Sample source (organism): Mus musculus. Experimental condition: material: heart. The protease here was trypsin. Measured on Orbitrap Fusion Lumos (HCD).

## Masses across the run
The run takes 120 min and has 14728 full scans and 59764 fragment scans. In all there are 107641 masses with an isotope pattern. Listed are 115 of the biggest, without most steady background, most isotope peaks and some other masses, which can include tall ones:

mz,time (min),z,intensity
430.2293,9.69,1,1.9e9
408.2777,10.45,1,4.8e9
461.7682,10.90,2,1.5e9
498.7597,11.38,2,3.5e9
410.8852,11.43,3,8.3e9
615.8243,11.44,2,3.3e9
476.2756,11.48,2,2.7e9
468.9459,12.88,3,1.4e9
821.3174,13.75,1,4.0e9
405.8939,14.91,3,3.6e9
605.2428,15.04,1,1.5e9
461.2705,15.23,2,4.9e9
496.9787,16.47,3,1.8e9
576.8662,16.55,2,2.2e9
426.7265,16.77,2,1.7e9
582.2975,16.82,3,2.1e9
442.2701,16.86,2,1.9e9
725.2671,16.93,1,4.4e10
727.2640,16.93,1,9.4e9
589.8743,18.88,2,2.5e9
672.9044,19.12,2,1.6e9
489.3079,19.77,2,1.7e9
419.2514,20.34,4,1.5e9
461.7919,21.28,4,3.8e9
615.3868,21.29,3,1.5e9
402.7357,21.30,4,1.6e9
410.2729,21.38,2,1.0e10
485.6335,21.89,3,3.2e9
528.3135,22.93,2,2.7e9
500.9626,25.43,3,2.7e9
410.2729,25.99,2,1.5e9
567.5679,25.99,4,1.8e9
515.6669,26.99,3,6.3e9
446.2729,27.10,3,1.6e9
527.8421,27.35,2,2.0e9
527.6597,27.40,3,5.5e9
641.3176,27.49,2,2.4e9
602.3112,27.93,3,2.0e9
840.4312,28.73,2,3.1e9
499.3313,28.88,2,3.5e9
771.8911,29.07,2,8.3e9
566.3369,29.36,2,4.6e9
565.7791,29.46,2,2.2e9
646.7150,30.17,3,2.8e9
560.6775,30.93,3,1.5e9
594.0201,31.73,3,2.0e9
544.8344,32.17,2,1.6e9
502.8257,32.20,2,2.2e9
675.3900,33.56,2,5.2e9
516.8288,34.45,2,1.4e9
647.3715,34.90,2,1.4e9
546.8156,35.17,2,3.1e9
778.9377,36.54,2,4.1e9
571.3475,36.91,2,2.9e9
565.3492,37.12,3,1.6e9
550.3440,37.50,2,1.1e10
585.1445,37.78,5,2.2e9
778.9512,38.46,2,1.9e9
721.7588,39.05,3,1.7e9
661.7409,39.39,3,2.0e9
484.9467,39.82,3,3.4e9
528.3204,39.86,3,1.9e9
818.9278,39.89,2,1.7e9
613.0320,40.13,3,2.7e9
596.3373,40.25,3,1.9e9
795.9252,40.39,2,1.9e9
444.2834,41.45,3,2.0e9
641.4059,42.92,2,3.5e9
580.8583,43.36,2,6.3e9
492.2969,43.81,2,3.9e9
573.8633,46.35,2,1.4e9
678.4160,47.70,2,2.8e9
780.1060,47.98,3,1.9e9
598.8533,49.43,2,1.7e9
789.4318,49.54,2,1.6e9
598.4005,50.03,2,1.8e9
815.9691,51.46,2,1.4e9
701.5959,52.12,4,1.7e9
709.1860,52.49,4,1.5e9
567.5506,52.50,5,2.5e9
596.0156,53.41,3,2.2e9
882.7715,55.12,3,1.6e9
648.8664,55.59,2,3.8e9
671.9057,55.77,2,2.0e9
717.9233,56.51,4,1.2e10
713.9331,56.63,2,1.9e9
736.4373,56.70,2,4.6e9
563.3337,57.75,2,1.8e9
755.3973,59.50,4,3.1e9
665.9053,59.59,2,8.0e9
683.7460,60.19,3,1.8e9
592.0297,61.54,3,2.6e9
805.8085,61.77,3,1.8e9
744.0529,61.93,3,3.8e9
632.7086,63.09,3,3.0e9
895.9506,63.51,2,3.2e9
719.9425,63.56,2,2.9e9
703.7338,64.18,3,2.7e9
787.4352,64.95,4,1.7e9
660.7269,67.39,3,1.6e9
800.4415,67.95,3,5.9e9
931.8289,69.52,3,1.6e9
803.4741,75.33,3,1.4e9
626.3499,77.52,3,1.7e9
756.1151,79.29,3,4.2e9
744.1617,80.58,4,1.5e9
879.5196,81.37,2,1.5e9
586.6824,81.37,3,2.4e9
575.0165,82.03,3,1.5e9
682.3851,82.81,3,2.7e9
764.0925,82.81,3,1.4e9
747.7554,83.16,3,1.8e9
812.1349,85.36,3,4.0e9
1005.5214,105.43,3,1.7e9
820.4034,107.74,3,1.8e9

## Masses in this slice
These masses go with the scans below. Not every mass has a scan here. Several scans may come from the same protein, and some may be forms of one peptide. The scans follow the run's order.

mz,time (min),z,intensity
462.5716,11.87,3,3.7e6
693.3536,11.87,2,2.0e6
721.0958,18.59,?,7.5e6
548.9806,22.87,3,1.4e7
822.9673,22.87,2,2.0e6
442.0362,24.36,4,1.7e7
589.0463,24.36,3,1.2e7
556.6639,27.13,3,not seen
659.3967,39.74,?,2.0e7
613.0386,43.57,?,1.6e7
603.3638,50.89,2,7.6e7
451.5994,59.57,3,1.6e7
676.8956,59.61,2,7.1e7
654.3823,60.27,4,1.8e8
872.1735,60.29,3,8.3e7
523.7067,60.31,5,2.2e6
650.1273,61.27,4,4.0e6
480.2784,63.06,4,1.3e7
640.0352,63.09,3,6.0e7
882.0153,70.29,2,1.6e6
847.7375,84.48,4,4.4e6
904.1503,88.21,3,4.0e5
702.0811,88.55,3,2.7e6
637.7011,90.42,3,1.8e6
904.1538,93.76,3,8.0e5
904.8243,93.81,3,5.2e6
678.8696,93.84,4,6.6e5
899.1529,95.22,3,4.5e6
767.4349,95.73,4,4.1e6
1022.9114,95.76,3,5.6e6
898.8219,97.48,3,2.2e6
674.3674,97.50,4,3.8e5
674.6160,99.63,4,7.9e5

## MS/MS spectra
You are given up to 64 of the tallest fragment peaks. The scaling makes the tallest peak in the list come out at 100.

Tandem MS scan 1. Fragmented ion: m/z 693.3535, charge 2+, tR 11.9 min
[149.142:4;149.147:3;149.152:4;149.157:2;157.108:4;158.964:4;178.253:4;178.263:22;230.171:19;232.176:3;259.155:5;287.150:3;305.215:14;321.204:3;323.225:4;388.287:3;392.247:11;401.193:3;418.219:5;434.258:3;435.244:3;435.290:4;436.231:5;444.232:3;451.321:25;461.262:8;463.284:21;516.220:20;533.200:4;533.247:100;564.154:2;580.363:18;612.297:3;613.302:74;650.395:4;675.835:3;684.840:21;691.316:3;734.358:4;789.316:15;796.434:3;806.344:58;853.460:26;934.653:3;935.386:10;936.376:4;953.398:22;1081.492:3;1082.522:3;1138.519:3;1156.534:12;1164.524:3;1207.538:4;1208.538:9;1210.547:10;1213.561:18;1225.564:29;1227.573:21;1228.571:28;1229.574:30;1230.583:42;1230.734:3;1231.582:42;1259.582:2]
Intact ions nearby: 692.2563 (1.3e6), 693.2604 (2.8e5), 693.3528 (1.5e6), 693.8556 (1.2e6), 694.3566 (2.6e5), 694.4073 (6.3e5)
Peptide: RFNDGTDEK[+304.2071] (99%)
Matched peaks: {"y1": 451.32, "y2": 580.36, "y4": 796.43, "y5": 853.46, "y7": 1082.52, "b3": 418.22, "b4": 533.25, "b6": 691.32, "b7": 806.34, "b8": 935.39, "b2-17": 287.15, "b3-17": 401.19, "b4-17": 516.22, "b7-17": 789.32, "parent-17^2": 684.84, "tag ion": 305.22}

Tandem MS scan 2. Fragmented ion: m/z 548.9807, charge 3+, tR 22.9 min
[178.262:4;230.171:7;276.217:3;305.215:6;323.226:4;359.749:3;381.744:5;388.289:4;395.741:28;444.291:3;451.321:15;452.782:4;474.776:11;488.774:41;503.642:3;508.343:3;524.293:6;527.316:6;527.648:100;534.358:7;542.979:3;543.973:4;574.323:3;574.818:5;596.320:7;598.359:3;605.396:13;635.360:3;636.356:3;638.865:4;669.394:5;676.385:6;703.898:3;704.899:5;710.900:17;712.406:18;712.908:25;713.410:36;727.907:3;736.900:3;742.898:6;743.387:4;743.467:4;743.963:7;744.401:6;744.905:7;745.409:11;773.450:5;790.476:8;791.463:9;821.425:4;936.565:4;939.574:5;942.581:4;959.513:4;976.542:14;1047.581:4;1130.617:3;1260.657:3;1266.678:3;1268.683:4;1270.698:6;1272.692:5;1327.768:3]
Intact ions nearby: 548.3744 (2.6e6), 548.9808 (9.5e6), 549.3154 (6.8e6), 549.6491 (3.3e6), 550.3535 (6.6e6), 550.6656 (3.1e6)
Peptide: [+304.2071]-RLTDADAM[+15.9949]K[+304.2071] (99%)
Matched peaks: {"y1": 451.32, "y2": 598.36, "y3": 669.39, "b4": 790.48, "b4^2": 395.74, "b6": 976.54, "b6^2": 488.77, "b7": 1047.58, "b7^2": 524.29, "y2-64": 534.36, "y3-64": 605.40, "y5-64": 791.46, "b4-17": 773.45, "b6-17": 959.51, "b8-64": 1130.62, "parent-64^3": 527.65, "parent-18^3": 542.98, "tag ion": 305.22}

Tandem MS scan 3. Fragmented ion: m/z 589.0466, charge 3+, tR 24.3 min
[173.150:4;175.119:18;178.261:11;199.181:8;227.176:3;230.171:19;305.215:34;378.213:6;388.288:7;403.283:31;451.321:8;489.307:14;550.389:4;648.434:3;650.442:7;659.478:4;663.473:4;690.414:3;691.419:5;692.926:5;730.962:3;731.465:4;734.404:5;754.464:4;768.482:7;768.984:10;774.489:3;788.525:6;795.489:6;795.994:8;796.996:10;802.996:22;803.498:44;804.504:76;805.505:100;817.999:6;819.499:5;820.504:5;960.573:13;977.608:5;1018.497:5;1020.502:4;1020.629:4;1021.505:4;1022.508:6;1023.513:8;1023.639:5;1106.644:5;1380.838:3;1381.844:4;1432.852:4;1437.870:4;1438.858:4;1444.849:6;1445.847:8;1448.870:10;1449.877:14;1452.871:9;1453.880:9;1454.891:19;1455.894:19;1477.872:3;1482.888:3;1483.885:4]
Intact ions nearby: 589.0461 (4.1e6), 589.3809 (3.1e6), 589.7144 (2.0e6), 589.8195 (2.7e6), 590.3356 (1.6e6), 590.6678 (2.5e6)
Peptide: LIK[+304.2071]EGDVVK[+304.2071]R (98%)
Matched peaks: {"y1": 175.12, "y4^2": 403.28, "y6": 977.61, "y6^2": 489.31, "y7": 1106.64, "b2": 227.18, "b3": 659.48, "b4": 788.53, "b6": 960.57, "a2": 199.18, "tag ion": 305.22}

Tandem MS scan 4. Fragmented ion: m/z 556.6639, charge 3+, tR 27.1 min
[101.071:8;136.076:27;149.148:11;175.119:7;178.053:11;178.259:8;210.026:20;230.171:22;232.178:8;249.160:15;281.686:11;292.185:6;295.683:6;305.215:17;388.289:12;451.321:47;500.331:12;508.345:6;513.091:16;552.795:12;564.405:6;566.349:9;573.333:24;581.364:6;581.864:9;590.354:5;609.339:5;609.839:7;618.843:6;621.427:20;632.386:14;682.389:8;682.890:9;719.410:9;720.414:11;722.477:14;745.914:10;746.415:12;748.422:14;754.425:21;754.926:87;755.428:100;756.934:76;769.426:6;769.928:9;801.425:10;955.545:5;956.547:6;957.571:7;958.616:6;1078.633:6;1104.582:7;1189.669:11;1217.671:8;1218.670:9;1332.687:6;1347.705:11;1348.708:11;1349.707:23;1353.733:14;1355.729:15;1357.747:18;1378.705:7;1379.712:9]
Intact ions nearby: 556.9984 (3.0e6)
Peptide: [+304.2071]-REPMQTGIK[+304.2071] (98%)
Matched peaks: {"y1": 451.32, "y2": 564.41, "y3": 621.43, "y4": 722.48, "y7": 1078.63, "b2": 590.35, "b2^2": 295.68, "b7": 1104.58, "b7^2": 552.80, "b8": 1217.67, "b8^2": 609.34, "y8-18": 1189.67, "b2-17": 573.33, "b4-17": 801.43, "imm. Q": 101.07, "tag ion": 305.22, "b8^2 M+1": 609.84, "b8 M+1": 1218.67}

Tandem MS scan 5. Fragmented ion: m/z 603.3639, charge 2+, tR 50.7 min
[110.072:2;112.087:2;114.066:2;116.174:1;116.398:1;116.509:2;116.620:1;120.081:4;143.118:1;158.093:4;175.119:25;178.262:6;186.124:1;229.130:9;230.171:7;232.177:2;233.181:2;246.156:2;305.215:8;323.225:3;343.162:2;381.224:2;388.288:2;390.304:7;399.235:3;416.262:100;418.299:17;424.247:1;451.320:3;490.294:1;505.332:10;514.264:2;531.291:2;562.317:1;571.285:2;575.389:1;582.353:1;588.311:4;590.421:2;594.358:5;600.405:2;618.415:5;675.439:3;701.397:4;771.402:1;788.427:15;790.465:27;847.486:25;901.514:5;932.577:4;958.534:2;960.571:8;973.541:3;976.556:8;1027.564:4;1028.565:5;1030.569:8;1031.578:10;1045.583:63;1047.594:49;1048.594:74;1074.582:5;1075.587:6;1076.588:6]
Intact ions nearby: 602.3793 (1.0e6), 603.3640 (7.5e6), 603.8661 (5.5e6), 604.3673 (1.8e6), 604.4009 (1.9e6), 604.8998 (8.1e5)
Peptide: [+304.2071]-LSIGDGIAR (99%)
Matched peaks: {"y1": 175.12, "y2": 246.16, "y4": 416.26, "y5": 531.29, "y6": 588.31, "y7": 701.40, "y8": 788.43, "b1": 418.30, "b2": 505.33, "b3": 618.42, "b4": 675.44, "b5": 790.47, "b6": 847.49, "b7": 960.57, "y1-17": 158.09, "y2-17": 229.13, "y4-17": 399.24, "y5-17": 514.26, "y6-17": 571.29, "y8-17": 771.40, "b3-18": 600.41, "a1": 390.30, "a3": 590.42, "a7": 932.58, "parent-18^2": 594.36, "int IGDG": 343.16, "imm. R-17": 112.09, "tag ion": 305.22}

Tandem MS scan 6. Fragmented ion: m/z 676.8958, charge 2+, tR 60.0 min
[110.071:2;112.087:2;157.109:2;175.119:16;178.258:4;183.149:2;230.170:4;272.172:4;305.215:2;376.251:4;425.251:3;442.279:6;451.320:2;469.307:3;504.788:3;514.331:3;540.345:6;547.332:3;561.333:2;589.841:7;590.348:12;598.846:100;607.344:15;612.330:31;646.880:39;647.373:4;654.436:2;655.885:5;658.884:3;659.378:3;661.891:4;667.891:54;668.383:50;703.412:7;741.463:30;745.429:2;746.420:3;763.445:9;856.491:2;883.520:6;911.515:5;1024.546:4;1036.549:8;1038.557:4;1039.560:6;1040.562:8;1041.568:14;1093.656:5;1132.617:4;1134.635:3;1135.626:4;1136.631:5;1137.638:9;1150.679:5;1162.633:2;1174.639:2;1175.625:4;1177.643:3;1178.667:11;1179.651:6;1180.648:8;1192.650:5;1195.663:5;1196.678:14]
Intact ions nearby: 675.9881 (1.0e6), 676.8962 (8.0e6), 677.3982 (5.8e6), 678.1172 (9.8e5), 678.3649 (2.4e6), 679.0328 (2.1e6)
Peptide: [+304.2071]-AVDSLVPIGR + a sodium ion in place of a proton (+21.982 Da) (site open) (90%)
Matched peaks: {"y1": 175.12, "y4": 442.28, "y6": 654.44, "y7": 741.46, "b1": 376.25, "b3": 612.33, "b6": 911.52, "b9": 1178.67, "y1-18": 157.11, "y4-17": 425.25, "a6": 883.52, "a9": 1150.68, "parent-18^2": 667.89, "parent-17^2": 668.38, "imm. R-17": 112.09, "tag ion": 305.22}

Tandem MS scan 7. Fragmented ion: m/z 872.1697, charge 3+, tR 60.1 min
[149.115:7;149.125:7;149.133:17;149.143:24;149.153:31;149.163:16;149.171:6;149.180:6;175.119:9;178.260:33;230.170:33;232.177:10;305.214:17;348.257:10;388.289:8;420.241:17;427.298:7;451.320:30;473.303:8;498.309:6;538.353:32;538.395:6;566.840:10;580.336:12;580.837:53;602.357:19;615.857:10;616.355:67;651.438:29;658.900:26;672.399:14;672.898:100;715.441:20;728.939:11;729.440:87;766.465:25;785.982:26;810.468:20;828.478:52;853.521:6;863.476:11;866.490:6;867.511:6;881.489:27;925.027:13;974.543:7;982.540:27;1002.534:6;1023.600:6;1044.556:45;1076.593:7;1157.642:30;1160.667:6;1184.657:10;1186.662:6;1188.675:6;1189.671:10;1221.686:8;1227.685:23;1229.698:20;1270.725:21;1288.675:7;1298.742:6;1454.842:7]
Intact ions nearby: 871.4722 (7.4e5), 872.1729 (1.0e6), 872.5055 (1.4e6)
Peptide: [+304.2071]-DNGK[+304.2071]HALIIYDDLSK[+304.2071] (90%)
Matched peaks: {"y1": 451.32, "y2": 538.35, "y3": 651.44, "y4": 766.47, "y5": 881.49, "y6": 1044.56, "y7": 1157.64, "y8": 1270.73, "y10": 1454.84, "b1": 420.24, "b4": 1023.60, "b5": 1160.67, "b5^2": 580.84, "b6^2": 616.36, "b7^2": 672.90, "b8^2": 729.44, "b9^2": 785.98, "b10^2": 867.51, "b11^2": 925.03, "b12^2": 982.54, "y5-18": 863.48, "parent-17^3": 866.49, "tag ion": 305.21}

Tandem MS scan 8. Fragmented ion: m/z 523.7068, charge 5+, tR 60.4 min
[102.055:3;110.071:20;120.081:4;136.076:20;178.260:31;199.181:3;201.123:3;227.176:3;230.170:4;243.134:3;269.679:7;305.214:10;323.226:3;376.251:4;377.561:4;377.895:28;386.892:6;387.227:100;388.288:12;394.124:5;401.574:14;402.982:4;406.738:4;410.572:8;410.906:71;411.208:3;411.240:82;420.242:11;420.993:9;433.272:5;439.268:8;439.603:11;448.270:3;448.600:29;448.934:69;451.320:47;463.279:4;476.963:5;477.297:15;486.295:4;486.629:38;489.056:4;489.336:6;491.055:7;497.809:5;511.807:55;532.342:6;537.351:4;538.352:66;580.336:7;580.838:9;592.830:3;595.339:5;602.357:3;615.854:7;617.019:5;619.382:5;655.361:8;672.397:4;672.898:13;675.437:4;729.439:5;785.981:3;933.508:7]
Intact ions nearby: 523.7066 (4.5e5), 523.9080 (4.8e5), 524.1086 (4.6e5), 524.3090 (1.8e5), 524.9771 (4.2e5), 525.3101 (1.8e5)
Same neutral mass as scan 7, in a different charge state and at about the same time. Shared peaks include scan 7's b1, b5^2, b7^2, b8^2, b9^2, y1 and y2.
Peptide: [+304.2071]-DNGK[+304.2071]HALIIYDDLSK[+304.2071] (99%)
Matched peaks: {"y1": 451.32, "y2": 538.35, "y2^2": 269.68, "b1": 420.24, "b5^2": 580.84, "b6^3": 411.24, "b7^2": 672.90, "b7^3": 448.93, "b8^2": 729.44, "b8^3": 486.63, "b9^2": 785.98, "b11^3": 617.02, "b12^3": 655.36, "int LI-28": 199.18, "int LS": 201.12, "int LI": 227.18, "int YDD": 394.12, "imm. H": 110.07, "imm. Y": 136.08, "tag ion": 305.21}

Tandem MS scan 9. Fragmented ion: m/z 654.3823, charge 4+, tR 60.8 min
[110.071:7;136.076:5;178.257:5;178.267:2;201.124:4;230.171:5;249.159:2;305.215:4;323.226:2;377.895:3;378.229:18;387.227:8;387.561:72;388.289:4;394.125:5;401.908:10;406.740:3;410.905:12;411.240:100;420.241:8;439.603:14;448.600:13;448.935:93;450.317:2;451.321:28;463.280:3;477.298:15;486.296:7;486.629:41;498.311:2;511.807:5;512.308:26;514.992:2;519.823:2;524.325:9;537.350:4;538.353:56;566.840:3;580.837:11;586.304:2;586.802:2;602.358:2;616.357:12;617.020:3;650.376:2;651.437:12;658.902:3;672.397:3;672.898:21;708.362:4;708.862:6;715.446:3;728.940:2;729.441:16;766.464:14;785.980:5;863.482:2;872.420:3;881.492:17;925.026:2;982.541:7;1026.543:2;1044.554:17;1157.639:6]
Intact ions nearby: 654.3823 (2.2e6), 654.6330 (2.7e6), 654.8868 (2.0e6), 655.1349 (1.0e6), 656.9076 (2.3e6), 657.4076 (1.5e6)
The same neutral mass as scan 8, in a different charge state and at about the same time. Shared peaks include scan 8's b7^2, b7^3, b8^2, b8^3, b9^2, b11^3, y1 and y2.
Peptide: [+304.2071]-DNGK[+304.2071]HALIIYDDLSK[+304.2071] (99%)
Matched peaks: {"y1": 451.32, "y2": 538.35, "y3": 651.44, "y4": 766.46, "y5": 881.49, "y6": 1044.55, "y7": 1157.64, "b1": 420.24, "b4^2": 512.31, "b5^2": 580.84, "b5^3": 387.56, "b6^2": 616.36, "b6^3": 411.24, "b7^2": 672.90, "b7^3": 448.94, "b8^2": 729.44, "b8^3": 486.63, "b9^2": 785.98, "b9^3": 524.33, "b11^2": 925.03, "b11^3": 617.02, "b12^2": 982.54, "y5-18": 863.48, "y6-18": 1026.54, "int LS": 201.12, "int YDD": 394.13, "imm. H": 110.07, "imm. Y": 136.08, "tag ion": 305.22}

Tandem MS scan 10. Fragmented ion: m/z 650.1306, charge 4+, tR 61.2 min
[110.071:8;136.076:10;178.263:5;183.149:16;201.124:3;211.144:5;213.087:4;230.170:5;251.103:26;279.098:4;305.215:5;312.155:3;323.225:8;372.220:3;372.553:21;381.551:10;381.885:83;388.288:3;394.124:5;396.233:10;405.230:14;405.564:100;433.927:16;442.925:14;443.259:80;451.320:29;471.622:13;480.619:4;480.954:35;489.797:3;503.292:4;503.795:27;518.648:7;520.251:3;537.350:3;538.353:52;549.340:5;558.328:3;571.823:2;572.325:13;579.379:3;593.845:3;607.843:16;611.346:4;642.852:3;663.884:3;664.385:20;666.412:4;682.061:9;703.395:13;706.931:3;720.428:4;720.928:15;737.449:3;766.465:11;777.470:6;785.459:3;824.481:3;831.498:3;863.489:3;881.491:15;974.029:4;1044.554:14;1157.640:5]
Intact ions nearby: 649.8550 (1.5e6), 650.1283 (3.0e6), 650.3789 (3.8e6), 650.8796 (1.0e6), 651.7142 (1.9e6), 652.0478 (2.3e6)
Peptide: [+304.2071]-DN[-17.0265]GK[+304.2071]HALIIYDDLSK[+304.2071] (40%) or none of these (60%)
Matched peaks: {"y1": 451.32, "y2": 538.35, "y4": 766.47, "y5": 881.49, "y6": 1044.55, "y7": 1157.64, "b4^2": 503.80, "b5^2": 572.33, "b5^3": 381.89, "b6^2": 607.84, "b6^3": 405.56, "b7^2": 664.39, "b7^3": 443.26, "b8^2": 720.93, "b8^3": 480.95, "b9^2": 777.47, "b9^3": 518.65, "b11^3": 611.35, "b12^2": 974.03, "y5-18": 863.49, "int LS": 201.12, "int YD-28": 251.10, "int YD": 279.10, "int YDD": 394.12, "imm. H": 110.07, "imm. Y": 136.08, "tag ion": 305.22}

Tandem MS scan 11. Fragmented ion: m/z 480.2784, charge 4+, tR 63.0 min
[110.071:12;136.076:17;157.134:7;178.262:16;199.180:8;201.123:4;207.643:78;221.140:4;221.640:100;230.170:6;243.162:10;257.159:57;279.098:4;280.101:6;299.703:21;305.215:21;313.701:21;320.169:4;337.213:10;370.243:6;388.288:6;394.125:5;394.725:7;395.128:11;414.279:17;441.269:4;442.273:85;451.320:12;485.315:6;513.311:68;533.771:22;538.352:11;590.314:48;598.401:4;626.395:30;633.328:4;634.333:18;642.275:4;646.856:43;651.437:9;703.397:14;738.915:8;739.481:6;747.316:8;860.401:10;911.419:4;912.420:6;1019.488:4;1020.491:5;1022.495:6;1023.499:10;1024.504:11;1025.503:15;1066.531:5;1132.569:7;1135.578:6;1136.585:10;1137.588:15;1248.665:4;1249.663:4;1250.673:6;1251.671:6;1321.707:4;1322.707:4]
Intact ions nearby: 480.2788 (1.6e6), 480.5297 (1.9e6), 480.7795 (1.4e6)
Relative to scan 7, this peptide measures about 696.40 Da lighter. The peaks in common include that scan's y1, y2 and y3. Shifted by that mass, divided by the ion's charge: scan 7's b12^2 to 634.33 (b8^2 here).
Peptide: [+304.2071]-HALIIYDDLSK[+304.2071] with a sodium ion in place of a proton (+21.982 Da); the site is not settled (90%)
Matched peaks: {"y1": 451.32, "y2": 538.35, "y3": 651.44, "y4^2": 394.73, "y6": 1066.53, "y6^2": 533.77, "y7^2": 590.31, "y8^2": 646.86, "y9^2": 703.40, "y10^2": 738.92, "b1": 442.27, "b1^2": 221.64, "b2": 513.31, "b2^2": 257.16, "b3": 626.40, "b3^2": 313.70, "b4": 739.48, "b4^2": 370.24, "b8^2": 634.33, "a1": 414.28, "a2": 485.32, "a3": 598.40, "int LS": 201.12, "int YD": 279.10, "imm. H": 110.07, "imm. Y": 136.08, "tag ion": 305.22}

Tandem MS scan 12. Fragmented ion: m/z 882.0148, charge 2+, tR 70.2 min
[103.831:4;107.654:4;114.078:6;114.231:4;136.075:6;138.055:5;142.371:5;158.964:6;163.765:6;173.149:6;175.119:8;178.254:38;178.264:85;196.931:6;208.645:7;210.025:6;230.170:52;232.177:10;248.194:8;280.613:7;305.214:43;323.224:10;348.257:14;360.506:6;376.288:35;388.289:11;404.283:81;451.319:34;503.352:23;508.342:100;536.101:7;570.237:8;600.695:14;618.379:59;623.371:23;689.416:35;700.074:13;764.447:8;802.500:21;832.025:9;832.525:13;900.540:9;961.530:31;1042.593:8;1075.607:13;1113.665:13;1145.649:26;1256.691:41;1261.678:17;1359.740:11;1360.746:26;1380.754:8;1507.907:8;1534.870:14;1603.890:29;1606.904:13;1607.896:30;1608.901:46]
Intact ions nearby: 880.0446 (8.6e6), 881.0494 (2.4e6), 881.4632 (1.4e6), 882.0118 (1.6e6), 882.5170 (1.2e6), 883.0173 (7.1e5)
Peptide: [+304.2071]-VVDALGN[-17.0265]AIDGK[+304.2071] (70%) or none of these (30%)
Matched peaks: {"y1": 451.32, "y2": 508.34, "y3": 623.37, "y7": 961.53, "y9": 1145.65, "y11": 1359.74, "b1": 404.28, "b2": 503.35, "b3": 618.38, "b4": 689.42, "b5": 802.50, "a1": 376.29, "tag ion": 305.21}

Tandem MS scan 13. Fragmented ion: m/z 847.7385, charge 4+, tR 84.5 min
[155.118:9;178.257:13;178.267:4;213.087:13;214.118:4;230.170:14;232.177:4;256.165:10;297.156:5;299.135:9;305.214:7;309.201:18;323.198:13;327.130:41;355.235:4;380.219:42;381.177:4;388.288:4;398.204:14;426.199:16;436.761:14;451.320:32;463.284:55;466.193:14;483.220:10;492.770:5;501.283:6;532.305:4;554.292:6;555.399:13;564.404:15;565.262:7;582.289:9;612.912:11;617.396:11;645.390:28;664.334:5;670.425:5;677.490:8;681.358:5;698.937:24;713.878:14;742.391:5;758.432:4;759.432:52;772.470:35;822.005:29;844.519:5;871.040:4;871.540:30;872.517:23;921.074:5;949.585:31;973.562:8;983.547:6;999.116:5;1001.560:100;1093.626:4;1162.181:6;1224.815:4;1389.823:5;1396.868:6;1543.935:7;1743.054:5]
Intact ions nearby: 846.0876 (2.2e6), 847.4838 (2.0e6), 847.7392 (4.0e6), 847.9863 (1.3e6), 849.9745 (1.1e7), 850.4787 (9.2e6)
Peptide: [+304.2071]-GM[+15.9949]SLNLEPDNVGVVVFGN[+0.9840]DK[+304.2071]LIK[+304.2071] (90%)
Matched peaks: {"y1": 451.32, "y2": 564.40, "y3": 677.49, "y4^2": 555.40, "y5": 1224.82, "y5^2": 612.91, "y6^2": 670.43, "y7": 1396.87, "y7^2": 698.94, "y8": 1543.94, "y8^2": 772.47, "y9^2": 822.01, "y10^2": 871.54, "y11^2": 921.07, "y12^2": 949.59, "y13^2": 999.12, "y16^2": 1162.18, "b3-64": 532.31, "b4-64": 645.39, "b5-64": 759.43, "b6-64": 872.52, "b7-64": 1001.56, "int VGV": 256.17, "int PDN": 327.13, "int VGVV": 355.24, "int PDNV": 426.20, "int PDNVG": 483.22, "int PDNVGV": 582.29, "tag ion": 305.21}

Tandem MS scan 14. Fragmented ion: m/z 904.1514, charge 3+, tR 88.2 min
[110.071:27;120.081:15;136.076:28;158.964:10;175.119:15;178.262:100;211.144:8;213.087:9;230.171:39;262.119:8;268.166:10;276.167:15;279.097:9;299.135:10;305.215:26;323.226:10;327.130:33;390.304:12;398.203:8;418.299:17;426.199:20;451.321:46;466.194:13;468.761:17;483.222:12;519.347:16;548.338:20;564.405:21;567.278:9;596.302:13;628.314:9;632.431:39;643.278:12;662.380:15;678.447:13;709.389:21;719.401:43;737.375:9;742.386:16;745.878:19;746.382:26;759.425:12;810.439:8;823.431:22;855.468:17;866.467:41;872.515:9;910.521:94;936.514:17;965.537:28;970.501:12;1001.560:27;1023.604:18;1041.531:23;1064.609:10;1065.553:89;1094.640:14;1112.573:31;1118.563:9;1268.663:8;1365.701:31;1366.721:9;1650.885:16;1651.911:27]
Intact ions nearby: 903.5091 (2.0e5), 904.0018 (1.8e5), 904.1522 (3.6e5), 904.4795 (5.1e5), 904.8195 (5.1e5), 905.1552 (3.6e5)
Peptide: [+304.2071]-GM[+15.9949]SLNLEPDNVGVVVFGND[-18.0106]K[+304.2071] (90%)
Matched peaks: {"y1": 451.32, "y2": 548.34, "y3": 662.38, "y4": 719.40, "y5": 866.47, "y6": 965.54, "y7": 1064.61, "b3": 596.30, "b4": 709.39, "b5": 823.43, "b6": 936.51, "b7": 1065.55, "b6-64": 872.52, "b7-64": 1001.56, "int PDN": 327.13, "int PDNV": 426.20, "int PDNVG": 483.22, "imm. F": 120.08, "tag ion": 305.22}

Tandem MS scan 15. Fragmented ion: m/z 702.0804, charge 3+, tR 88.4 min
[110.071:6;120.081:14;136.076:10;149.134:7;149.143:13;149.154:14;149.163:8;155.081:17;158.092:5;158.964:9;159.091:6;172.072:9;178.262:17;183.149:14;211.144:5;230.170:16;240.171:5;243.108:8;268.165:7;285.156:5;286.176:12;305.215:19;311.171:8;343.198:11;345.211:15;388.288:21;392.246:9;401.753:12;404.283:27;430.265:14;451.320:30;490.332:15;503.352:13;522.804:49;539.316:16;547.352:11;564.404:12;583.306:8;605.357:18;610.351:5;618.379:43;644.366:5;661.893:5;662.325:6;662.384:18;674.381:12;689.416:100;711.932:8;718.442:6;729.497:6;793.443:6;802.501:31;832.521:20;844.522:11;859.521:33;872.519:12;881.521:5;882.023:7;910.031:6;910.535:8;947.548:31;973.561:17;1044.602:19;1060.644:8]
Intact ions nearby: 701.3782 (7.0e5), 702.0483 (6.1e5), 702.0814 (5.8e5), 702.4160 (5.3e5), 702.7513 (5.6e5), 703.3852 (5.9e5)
Peptide: [+304.2071]-VVDALGNAIDGK[+304.2071]GPIG (99%)
Matched peaks: {"y3": 286.18, "y4": 343.20, "y6": 832.52, "y7": 947.55, "b1": 404.28, "b2": 503.35, "b3": 618.38, "b4": 689.42, "b5": 802.50, "b6": 859.52, "b7": 973.56, "b8": 1044.60, "b12^2": 881.52, "b13^2": 910.03, "y3-18": 268.17, "b12-18^2": 872.52, "int GP": 155.08, "int GN": 172.07, "int PI-28": 183.15, "int PI": 211.14, "int GNA": 243.11, "int LGN": 285.16, "int GK[+304.2071]": 490.33, "int GK[+304.2071]G": 547.35, "int DGK[+304.2071]": 605.36, "int DGK[+304.2071]G": 662.38, "int IDGK[+304.2071]": 718.44, "tag ion": 305.22, "b12^2 M+1": 882.02, "b13^2 M+1": 910.54}

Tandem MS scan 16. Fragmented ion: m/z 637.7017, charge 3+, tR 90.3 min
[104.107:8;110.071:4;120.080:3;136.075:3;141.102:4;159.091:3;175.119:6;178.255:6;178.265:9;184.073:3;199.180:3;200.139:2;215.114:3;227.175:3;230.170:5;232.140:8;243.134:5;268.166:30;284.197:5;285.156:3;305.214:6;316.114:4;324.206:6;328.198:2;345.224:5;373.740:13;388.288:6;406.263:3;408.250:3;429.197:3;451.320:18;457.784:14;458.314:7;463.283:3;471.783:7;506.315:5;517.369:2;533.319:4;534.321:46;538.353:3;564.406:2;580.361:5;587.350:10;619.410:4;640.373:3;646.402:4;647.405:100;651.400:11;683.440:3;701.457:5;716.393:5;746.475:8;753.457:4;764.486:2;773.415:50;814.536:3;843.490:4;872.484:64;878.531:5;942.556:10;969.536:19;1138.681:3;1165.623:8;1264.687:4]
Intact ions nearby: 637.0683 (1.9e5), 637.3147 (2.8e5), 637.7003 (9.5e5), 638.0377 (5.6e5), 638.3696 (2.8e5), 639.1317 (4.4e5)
Peptide: [+304.2071]-TGAIVD[-18.0106]VPVGEELLGR (90%)
Matched peaks: {"y1": 175.12, "y2": 232.14, "y3": 345.22, "y5": 587.35, "y6": 716.39, "y7": 773.42, "y8": 872.48, "y9": 969.54, "y11": 1165.62, "y12": 1264.69, "b1": 406.26, "b2": 463.28, "b3": 534.32, "b4": 647.41, "b5": 746.48, "b6": 843.49, "b7": 942.56, "b9": 1138.68, "y2-17": 215.11, "y3-17": 328.20, "a4": 619.41, "int LL-28": 199.18, "int LL": 227.18, "int EL": 243.13, "int AIV": 284.20, "int GEE": 316.11, "int GEEL": 429.20, "tag ion": 305.21}

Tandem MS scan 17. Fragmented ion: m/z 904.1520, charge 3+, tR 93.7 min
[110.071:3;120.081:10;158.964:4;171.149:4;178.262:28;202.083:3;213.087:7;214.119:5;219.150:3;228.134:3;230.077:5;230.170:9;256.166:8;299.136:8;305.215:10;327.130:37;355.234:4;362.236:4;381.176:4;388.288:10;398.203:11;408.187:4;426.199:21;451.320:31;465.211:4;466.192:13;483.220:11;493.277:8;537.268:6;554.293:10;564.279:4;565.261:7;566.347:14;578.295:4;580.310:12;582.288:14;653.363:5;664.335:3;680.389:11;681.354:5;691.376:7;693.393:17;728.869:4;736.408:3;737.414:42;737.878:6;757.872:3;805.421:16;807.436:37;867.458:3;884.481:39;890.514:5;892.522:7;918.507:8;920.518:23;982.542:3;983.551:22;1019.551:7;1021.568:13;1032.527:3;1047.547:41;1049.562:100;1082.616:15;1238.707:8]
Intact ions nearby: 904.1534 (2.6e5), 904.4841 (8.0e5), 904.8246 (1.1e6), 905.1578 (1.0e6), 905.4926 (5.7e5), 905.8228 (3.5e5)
Peptide: [+304.2071]-GM[+15.9949]S[-18.0106]LNLEPDNVGVVVFGNDK[+304.2071] (90%)
Matched peaks: {"y1": 451.32, "y2": 566.35, "y3": 680.39, "y4": 737.41, "y5": 884.48, "y6": 983.55, "y7": 1082.62, "y9": 1238.71, "b1": 362.24, "b3": 578.30, "b4": 691.38, "b5": 805.42, "b6": 918.51, "b7": 1047.55, "y5-17": 867.46, "a6": 890.51, "a7": 1019.55, "int VGV": 256.17, "int PDN": 327.13, "int VGVV": 355.23, "int PDNV": 426.20, "int PDNVG": 483.22, "int PDNVGV": 582.29, "imm. F": 120.08, "tag ion": 305.22}

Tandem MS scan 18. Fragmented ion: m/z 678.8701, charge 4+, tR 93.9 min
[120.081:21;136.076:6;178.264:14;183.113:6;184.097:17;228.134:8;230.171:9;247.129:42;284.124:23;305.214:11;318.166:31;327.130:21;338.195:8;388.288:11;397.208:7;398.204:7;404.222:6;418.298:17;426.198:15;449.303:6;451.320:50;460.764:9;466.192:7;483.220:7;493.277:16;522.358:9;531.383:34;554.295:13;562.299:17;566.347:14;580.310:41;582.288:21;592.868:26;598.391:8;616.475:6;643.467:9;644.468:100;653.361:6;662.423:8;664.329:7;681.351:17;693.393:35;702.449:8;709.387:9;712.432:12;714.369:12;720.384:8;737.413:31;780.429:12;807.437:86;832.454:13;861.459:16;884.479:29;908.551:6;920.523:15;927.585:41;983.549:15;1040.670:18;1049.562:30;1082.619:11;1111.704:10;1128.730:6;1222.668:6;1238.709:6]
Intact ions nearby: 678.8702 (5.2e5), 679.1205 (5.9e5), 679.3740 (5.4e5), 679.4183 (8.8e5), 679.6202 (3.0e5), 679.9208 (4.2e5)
Compared with scan 17, this peptide measures about 2.02 Da heavier. Recurring here: scan 17's y1, y2, y4, y5, y6, y7 and y9. Shifted by that mass: scan 17's b3 to 580.31, b4 to 693.39, b5 to 807.44, b6 to 920.52, b7 to 1049.56.
Peptide: [+304.2071]-GMSLNLEPDNVGVVVFGNDK[+304.2071] (99%)
Matched peaks: {"y1": 451.32, "y2": 566.35, "y4": 737.41, "y5": 884.48, "y6": 983.55, "y7": 1082.62, "y9": 1238.71, "y13^2": 832.45, "b2": 493.28, "b3": 580.31, "b4": 693.39, "b5": 807.44, "b6": 920.52, "b7": 1049.56, "y4-17": 720.38, "b3-18": 562.30, "int PDN": 327.13, "int PDNV": 426.20, "int PDNVG": 483.22, "int PDNVGV": 582.29, "imm. F": 120.08, "tag ion": 305.21}

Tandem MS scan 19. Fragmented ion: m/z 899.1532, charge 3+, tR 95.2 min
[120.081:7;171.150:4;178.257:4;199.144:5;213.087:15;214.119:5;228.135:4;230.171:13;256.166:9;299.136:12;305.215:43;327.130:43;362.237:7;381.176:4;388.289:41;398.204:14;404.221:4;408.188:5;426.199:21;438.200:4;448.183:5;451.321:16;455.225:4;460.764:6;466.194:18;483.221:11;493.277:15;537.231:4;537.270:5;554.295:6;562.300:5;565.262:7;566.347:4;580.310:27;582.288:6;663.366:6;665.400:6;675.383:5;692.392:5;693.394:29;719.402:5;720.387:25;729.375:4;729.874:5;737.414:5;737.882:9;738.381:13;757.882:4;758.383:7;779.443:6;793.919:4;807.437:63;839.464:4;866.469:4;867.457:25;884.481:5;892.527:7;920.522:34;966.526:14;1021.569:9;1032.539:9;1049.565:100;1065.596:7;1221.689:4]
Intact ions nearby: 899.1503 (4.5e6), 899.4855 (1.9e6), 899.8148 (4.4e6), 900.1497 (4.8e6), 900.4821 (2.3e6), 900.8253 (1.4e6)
Peptide: unassigned

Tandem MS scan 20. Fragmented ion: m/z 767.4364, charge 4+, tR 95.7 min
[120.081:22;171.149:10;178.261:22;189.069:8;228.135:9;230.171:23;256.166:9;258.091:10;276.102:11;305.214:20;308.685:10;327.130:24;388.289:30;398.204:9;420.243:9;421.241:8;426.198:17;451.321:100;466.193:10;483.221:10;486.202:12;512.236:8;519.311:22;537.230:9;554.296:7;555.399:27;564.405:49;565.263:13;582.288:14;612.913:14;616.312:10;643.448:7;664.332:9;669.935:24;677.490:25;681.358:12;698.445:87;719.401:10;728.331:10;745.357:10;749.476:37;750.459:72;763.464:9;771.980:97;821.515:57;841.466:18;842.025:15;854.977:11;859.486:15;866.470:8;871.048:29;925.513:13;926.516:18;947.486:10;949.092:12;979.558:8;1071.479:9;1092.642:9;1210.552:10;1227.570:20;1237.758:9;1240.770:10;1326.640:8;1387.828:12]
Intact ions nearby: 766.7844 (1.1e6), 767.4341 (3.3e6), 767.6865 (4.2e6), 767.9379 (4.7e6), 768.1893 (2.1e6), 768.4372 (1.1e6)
Compared with scan 13, this peptide measures about 321.21 Da lighter. Shared peaks include scan 13's y1, y2, y3, y4^2 and y5^2.
Peptide: GMSLNLEPDNVGVVVFGNDK[+304.2071]LIK[+304.2071] (99%)
Matched peaks: {"y1": 451.32, "y2": 564.41, "y3": 677.49, "y4^2": 555.40, "y5^2": 612.91, "y6^2": 669.94, "y7^2": 698.45, "y8^2": 771.98, "y9^2": 821.52, "y10^2": 871.05, "y12^2": 949.09, "b2": 189.07, "b3": 276.10, "b6": 616.31, "b7": 745.36, "b10": 1071.48, "b12": 1227.57, "b13": 1326.64, "y8-17^2": 763.46, "b3-18": 258.09, "b5-17": 486.20, "b7-17": 728.33, "b12-17": 1210.55, "int LN": 228.14, "int VGV": 256.17, "int PDN": 327.13, "int PDNV": 426.20, "int PDNVG": 483.22, "int PDNVGV": 582.29, "int GNDK[+304.2071]": 719.40, "imm. F": 120.08, "tag ion": 305.21}

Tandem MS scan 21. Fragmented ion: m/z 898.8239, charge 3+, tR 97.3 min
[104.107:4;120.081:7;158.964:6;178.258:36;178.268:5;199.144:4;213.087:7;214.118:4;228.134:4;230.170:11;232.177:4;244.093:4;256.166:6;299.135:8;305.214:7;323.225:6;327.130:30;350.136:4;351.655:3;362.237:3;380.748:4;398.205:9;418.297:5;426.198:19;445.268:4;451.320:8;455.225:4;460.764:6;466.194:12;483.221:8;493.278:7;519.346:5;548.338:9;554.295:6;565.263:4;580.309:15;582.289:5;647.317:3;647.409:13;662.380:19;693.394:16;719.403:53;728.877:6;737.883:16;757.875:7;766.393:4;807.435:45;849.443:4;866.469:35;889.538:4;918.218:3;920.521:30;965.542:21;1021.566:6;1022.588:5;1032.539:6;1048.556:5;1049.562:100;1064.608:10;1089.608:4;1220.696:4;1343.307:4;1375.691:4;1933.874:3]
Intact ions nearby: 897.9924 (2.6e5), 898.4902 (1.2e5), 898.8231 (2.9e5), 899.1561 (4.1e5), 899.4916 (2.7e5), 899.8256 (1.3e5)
Compared with scan 14, the neutral mass is about 15.98 Da lighter. The peaks in common include scan 14's y1, y2, y3, y4, y5, y6 and y7. Moved by the same mass: scan 14's b3 to 580.31, b4 to 693.39, b5 to 807.44, b6 to 920.52, b7 to 1049.56.
Peptide: [+304.2071]-GMSLNLEPDNVGVVVFGND[-18.0106]K[+304.2071] (90%)
Matched peaks: {"y1": 451.32, "y2": 548.34, "y3": 662.38, "y4": 719.40, "y5": 866.47, "y6": 965.54, "y7": 1064.61, "y9": 1220.70, "b1": 362.24, "b2": 493.28, "b3": 580.31, "b4": 693.39, "b5": 807.44, "b6": 920.52, "b7": 1049.56, "b10": 1375.69, "y5-17": 849.44, "b7-17": 1032.54, "a7": 1021.57, "int VV": 199.14, "int PD": 213.09, "int NV": 214.12, "int LN": 228.13, "int VGV": 256.17, "int PDN": 327.13, "int PDNV": 426.20, "int PDNVG": 483.22, "int PDNVGV": 582.29, "imm. F": 120.08, "tag ion": 305.21}

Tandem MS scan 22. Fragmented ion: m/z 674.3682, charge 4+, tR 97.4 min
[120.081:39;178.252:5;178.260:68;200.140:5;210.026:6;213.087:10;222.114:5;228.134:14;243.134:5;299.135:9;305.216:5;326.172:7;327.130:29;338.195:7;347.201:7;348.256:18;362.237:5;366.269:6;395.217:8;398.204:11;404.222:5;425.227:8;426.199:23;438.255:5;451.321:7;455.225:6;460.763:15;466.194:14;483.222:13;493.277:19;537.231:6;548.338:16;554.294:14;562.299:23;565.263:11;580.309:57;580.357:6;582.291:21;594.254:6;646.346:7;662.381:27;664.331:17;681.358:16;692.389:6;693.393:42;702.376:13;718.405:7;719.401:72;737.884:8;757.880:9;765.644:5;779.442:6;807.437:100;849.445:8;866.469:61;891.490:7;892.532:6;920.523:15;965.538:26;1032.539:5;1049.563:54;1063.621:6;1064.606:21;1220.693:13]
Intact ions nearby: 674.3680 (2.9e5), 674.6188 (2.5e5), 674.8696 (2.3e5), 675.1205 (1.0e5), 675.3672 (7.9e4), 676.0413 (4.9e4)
The same neutral mass as scan 21, at another charge and at about the same time. The peaks in common include that scan's y1, y2, y3, y4, y5, y6, y7 and y9.
Peptide: [+304.2071]-GMSLNLEPDNVGVVVFGND[-18.0106]K[+304.2071] (90%)
Matched peaks: {"y1": 451.32, "y2": 548.34, "y3": 662.38, "y4": 719.40, "y5": 866.47, "y6": 965.54, "y7": 1064.61, "y9": 1220.69, "b1": 362.24, "b2": 493.28, "b3": 580.31, "b4": 693.39, "b5": 807.44, "b6": 920.52, "b7": 1049.56, "y4-17": 702.38, "y5-17": 849.45, "y5-17^2": 425.23, "b3-18": 562.30, "b7-17": 1032.54, "a5": 779.44, "int LN-28": 200.14, "int PD": 213.09, "int LN": 228.13, "int LE": 243.13, "int PDN": 327.13, "int PDNV": 426.20, "int PDNVG": 483.22, "int PDNVGV": 582.29, "imm. F": 120.08, "tag ion": 305.22}

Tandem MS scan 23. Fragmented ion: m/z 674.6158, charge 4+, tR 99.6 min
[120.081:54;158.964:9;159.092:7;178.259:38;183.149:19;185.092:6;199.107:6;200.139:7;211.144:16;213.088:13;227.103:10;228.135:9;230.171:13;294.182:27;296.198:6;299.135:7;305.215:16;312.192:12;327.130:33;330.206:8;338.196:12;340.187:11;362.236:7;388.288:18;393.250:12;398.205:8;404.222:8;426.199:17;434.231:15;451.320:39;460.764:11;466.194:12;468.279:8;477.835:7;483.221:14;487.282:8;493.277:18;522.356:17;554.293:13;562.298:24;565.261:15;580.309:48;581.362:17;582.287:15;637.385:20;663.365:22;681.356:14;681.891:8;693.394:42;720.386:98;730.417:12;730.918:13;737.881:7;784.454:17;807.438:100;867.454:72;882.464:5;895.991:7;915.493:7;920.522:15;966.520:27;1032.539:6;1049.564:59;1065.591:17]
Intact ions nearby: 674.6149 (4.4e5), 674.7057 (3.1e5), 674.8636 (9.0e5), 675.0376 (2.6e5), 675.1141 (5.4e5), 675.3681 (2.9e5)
Relative to scan 18, the neutral mass is about 17.02 Da lighter. The peaks in common include that scan's b2, b3, b4, b5, b6, b7 and y1. Shifted by that mass: scan 18's y4 to 720.39, y5 to 867.45, y6 to 966.52, y7 to 1065.59.
Peptide: [+304.2071]-GMSLNLEPDNVGVVVFGN[-17.0265]DK[+304.2071] (75%) or none of these (25%)
Matched peaks: {"y1": 451.32, "y3": 663.37, "y4": 720.39, "y5": 867.45, "y5^2": 434.23, "y6": 966.52, "y7": 1065.59, "b1": 362.24, "b2": 493.28, "b3": 580.31, "b4": 693.39, "b5": 807.44, "b6": 920.52, "b7": 1049.56, "b3-18": 562.30, "b7-17": 1032.54, "int PD-28": 185.09, "int EP-28": 199.11, "int LN-28": 200.14, "int PD": 213.09, "int EP": 227.10, "int LN": 228.14, "int PDN": 327.13, "int LEP": 340.19, "int PDNV": 426.20, "int PDNVG": 483.22, "int PDNVGV": 582.29, "imm. F": 120.08, "tag ion": 305.22}

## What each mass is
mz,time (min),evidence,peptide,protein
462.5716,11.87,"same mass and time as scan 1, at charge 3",RFNDGTDEK[+304.2071],Atp5f1a
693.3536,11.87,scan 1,RFNDGTDEK[+304.2071],Atp5f1a
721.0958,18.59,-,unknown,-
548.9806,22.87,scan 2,[+304.2071]-RLTDADAM[+15.9949]K[+304.2071],Atp5f1a
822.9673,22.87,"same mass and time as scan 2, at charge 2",[+304.2071]-RLTDADAM[+15.9949]K[+304.2071],Atp5f1a
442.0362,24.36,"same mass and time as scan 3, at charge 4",LIK[+304.2071]EGDVVK[+304.2071]R,Atp5f1a
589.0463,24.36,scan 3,LIK[+304.2071]EGDVVK[+304.2071]R,Atp5f1a
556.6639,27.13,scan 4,[+304.2071]-REPMQTGIK[+304.2071],Atp5f1a
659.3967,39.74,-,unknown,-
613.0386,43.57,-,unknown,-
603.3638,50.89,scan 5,[+304.2071]-LSIGDGIAR,Atp5f1a
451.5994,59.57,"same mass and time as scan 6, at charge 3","[+304.2071]-AVDSLVPIGR plus a sodium ion in place of a proton (+21.982 Da), site not determined",Atp5f1a
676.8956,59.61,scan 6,[+304.2071]-AVDSLVPIGR with a sodium ion in place of a proton (+21.982 Da) (unlocalised),Atp5f1a
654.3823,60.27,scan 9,[+304.2071]-DNGK[+304.2071]HALIIYDDLSK[+304.2071],Atp5f1a
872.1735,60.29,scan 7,[+304.2071]-DNGK[+304.2071]HALIIYDDLSK[+304.2071],Atp5f1a
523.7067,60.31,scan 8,[+304.2071]-DNGK[+304.2071]HALIIYDDLSK[+304.2071],Atp5f1a
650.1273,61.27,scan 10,[+304.2071]-DN[-17.0265]GK[+304.2071]HALIIYDDLSK[+304.2071] (only a guess),"Atp5f1a, if the peptide is right"
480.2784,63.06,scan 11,[+304.2071]-HALIIYDDLSK[+304.2071] with a sodium ion in place of a proton (+21.982 Da) (unlocalised),Atp5f1a
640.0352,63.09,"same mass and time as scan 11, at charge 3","[+304.2071]-HALIIYDDLSK[+304.2071] plus a sodium ion in place of a proton (+21.982 Da), site not determined",Atp5f1a
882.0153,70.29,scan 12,[+304.2071]-VVDALGN[-17.0265]AIDGK[+304.2071] (uncertain),"Atp5f1a, if the peptide is right"
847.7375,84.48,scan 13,[+304.2071]-GM[+15.9949]SLNLEPDNVGVVVFGN[+0.9840]DK[+304.2071]LIK[+304.2071],Atp5f1a
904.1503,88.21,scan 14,[+304.2071]-GM[+15.9949]SLNLEPDNVGVVVFGND[-18.0106]K[+304.2071],Atp5f1a
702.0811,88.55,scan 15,[+304.2071]-VVDALGNAIDGK[+304.2071]GPIG,Atp5f1a
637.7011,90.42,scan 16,[+304.2071]-TGAIVD[-18.0106]VPVGEELLGR,Atp5f1a
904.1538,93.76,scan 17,[+304.2071]-GM[+15.9949]S[-18.0106]LNLEPDNVGVVVFGNDK[+304.2071],Atp5f1a
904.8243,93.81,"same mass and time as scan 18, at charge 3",[+304.2071]-GMSLNLEPDNVGVVVFGNDK[+304.2071],Atp5f1a
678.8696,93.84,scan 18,[+304.2071]-GMSLNLEPDNVGVVVFGNDK[+304.2071],Atp5f1a
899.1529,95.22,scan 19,unknown,-
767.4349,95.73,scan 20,GMSLNLEPDNVGVVVFGNDK[+304.2071]LIK[+304.2071],Atp5f1a
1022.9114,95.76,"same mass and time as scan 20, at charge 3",GMSLNLEPDNVGVVVFGNDK[+304.2071]LIK[+304.2071],Atp5f1a
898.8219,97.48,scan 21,[+304.2071]-GMSLNLEPDNVGVVVFGND[-18.0106]K[+304.2071],Atp5f1a
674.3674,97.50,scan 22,[+304.2071]-GMSLNLEPDNVGVVVFGND[-18.0106]K[+304.2071],Atp5f1a
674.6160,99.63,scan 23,[+304.2071]-GMSLNLEPDNVGVVVFGN[-17.0265]DK[+304.2071] (uncertain),"Atp5f1a, if the peptide is right"

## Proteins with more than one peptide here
- Scans 1, 2, 3, 4, 5, 6, 7, 8, 9, 11, 13, 14, 15, 16, 17, 18, 20, 21 and 22: 12 peptides of ATP synthase F(1) complex subunit alpha, mitochondrial (Atp5f1a, Q03265). These scans cover residues 75-83, 104-165, 186-204, 231-239, 262-270 and 302-316 of its 553 residues. Scans 10, 12 and 23 may belong here too.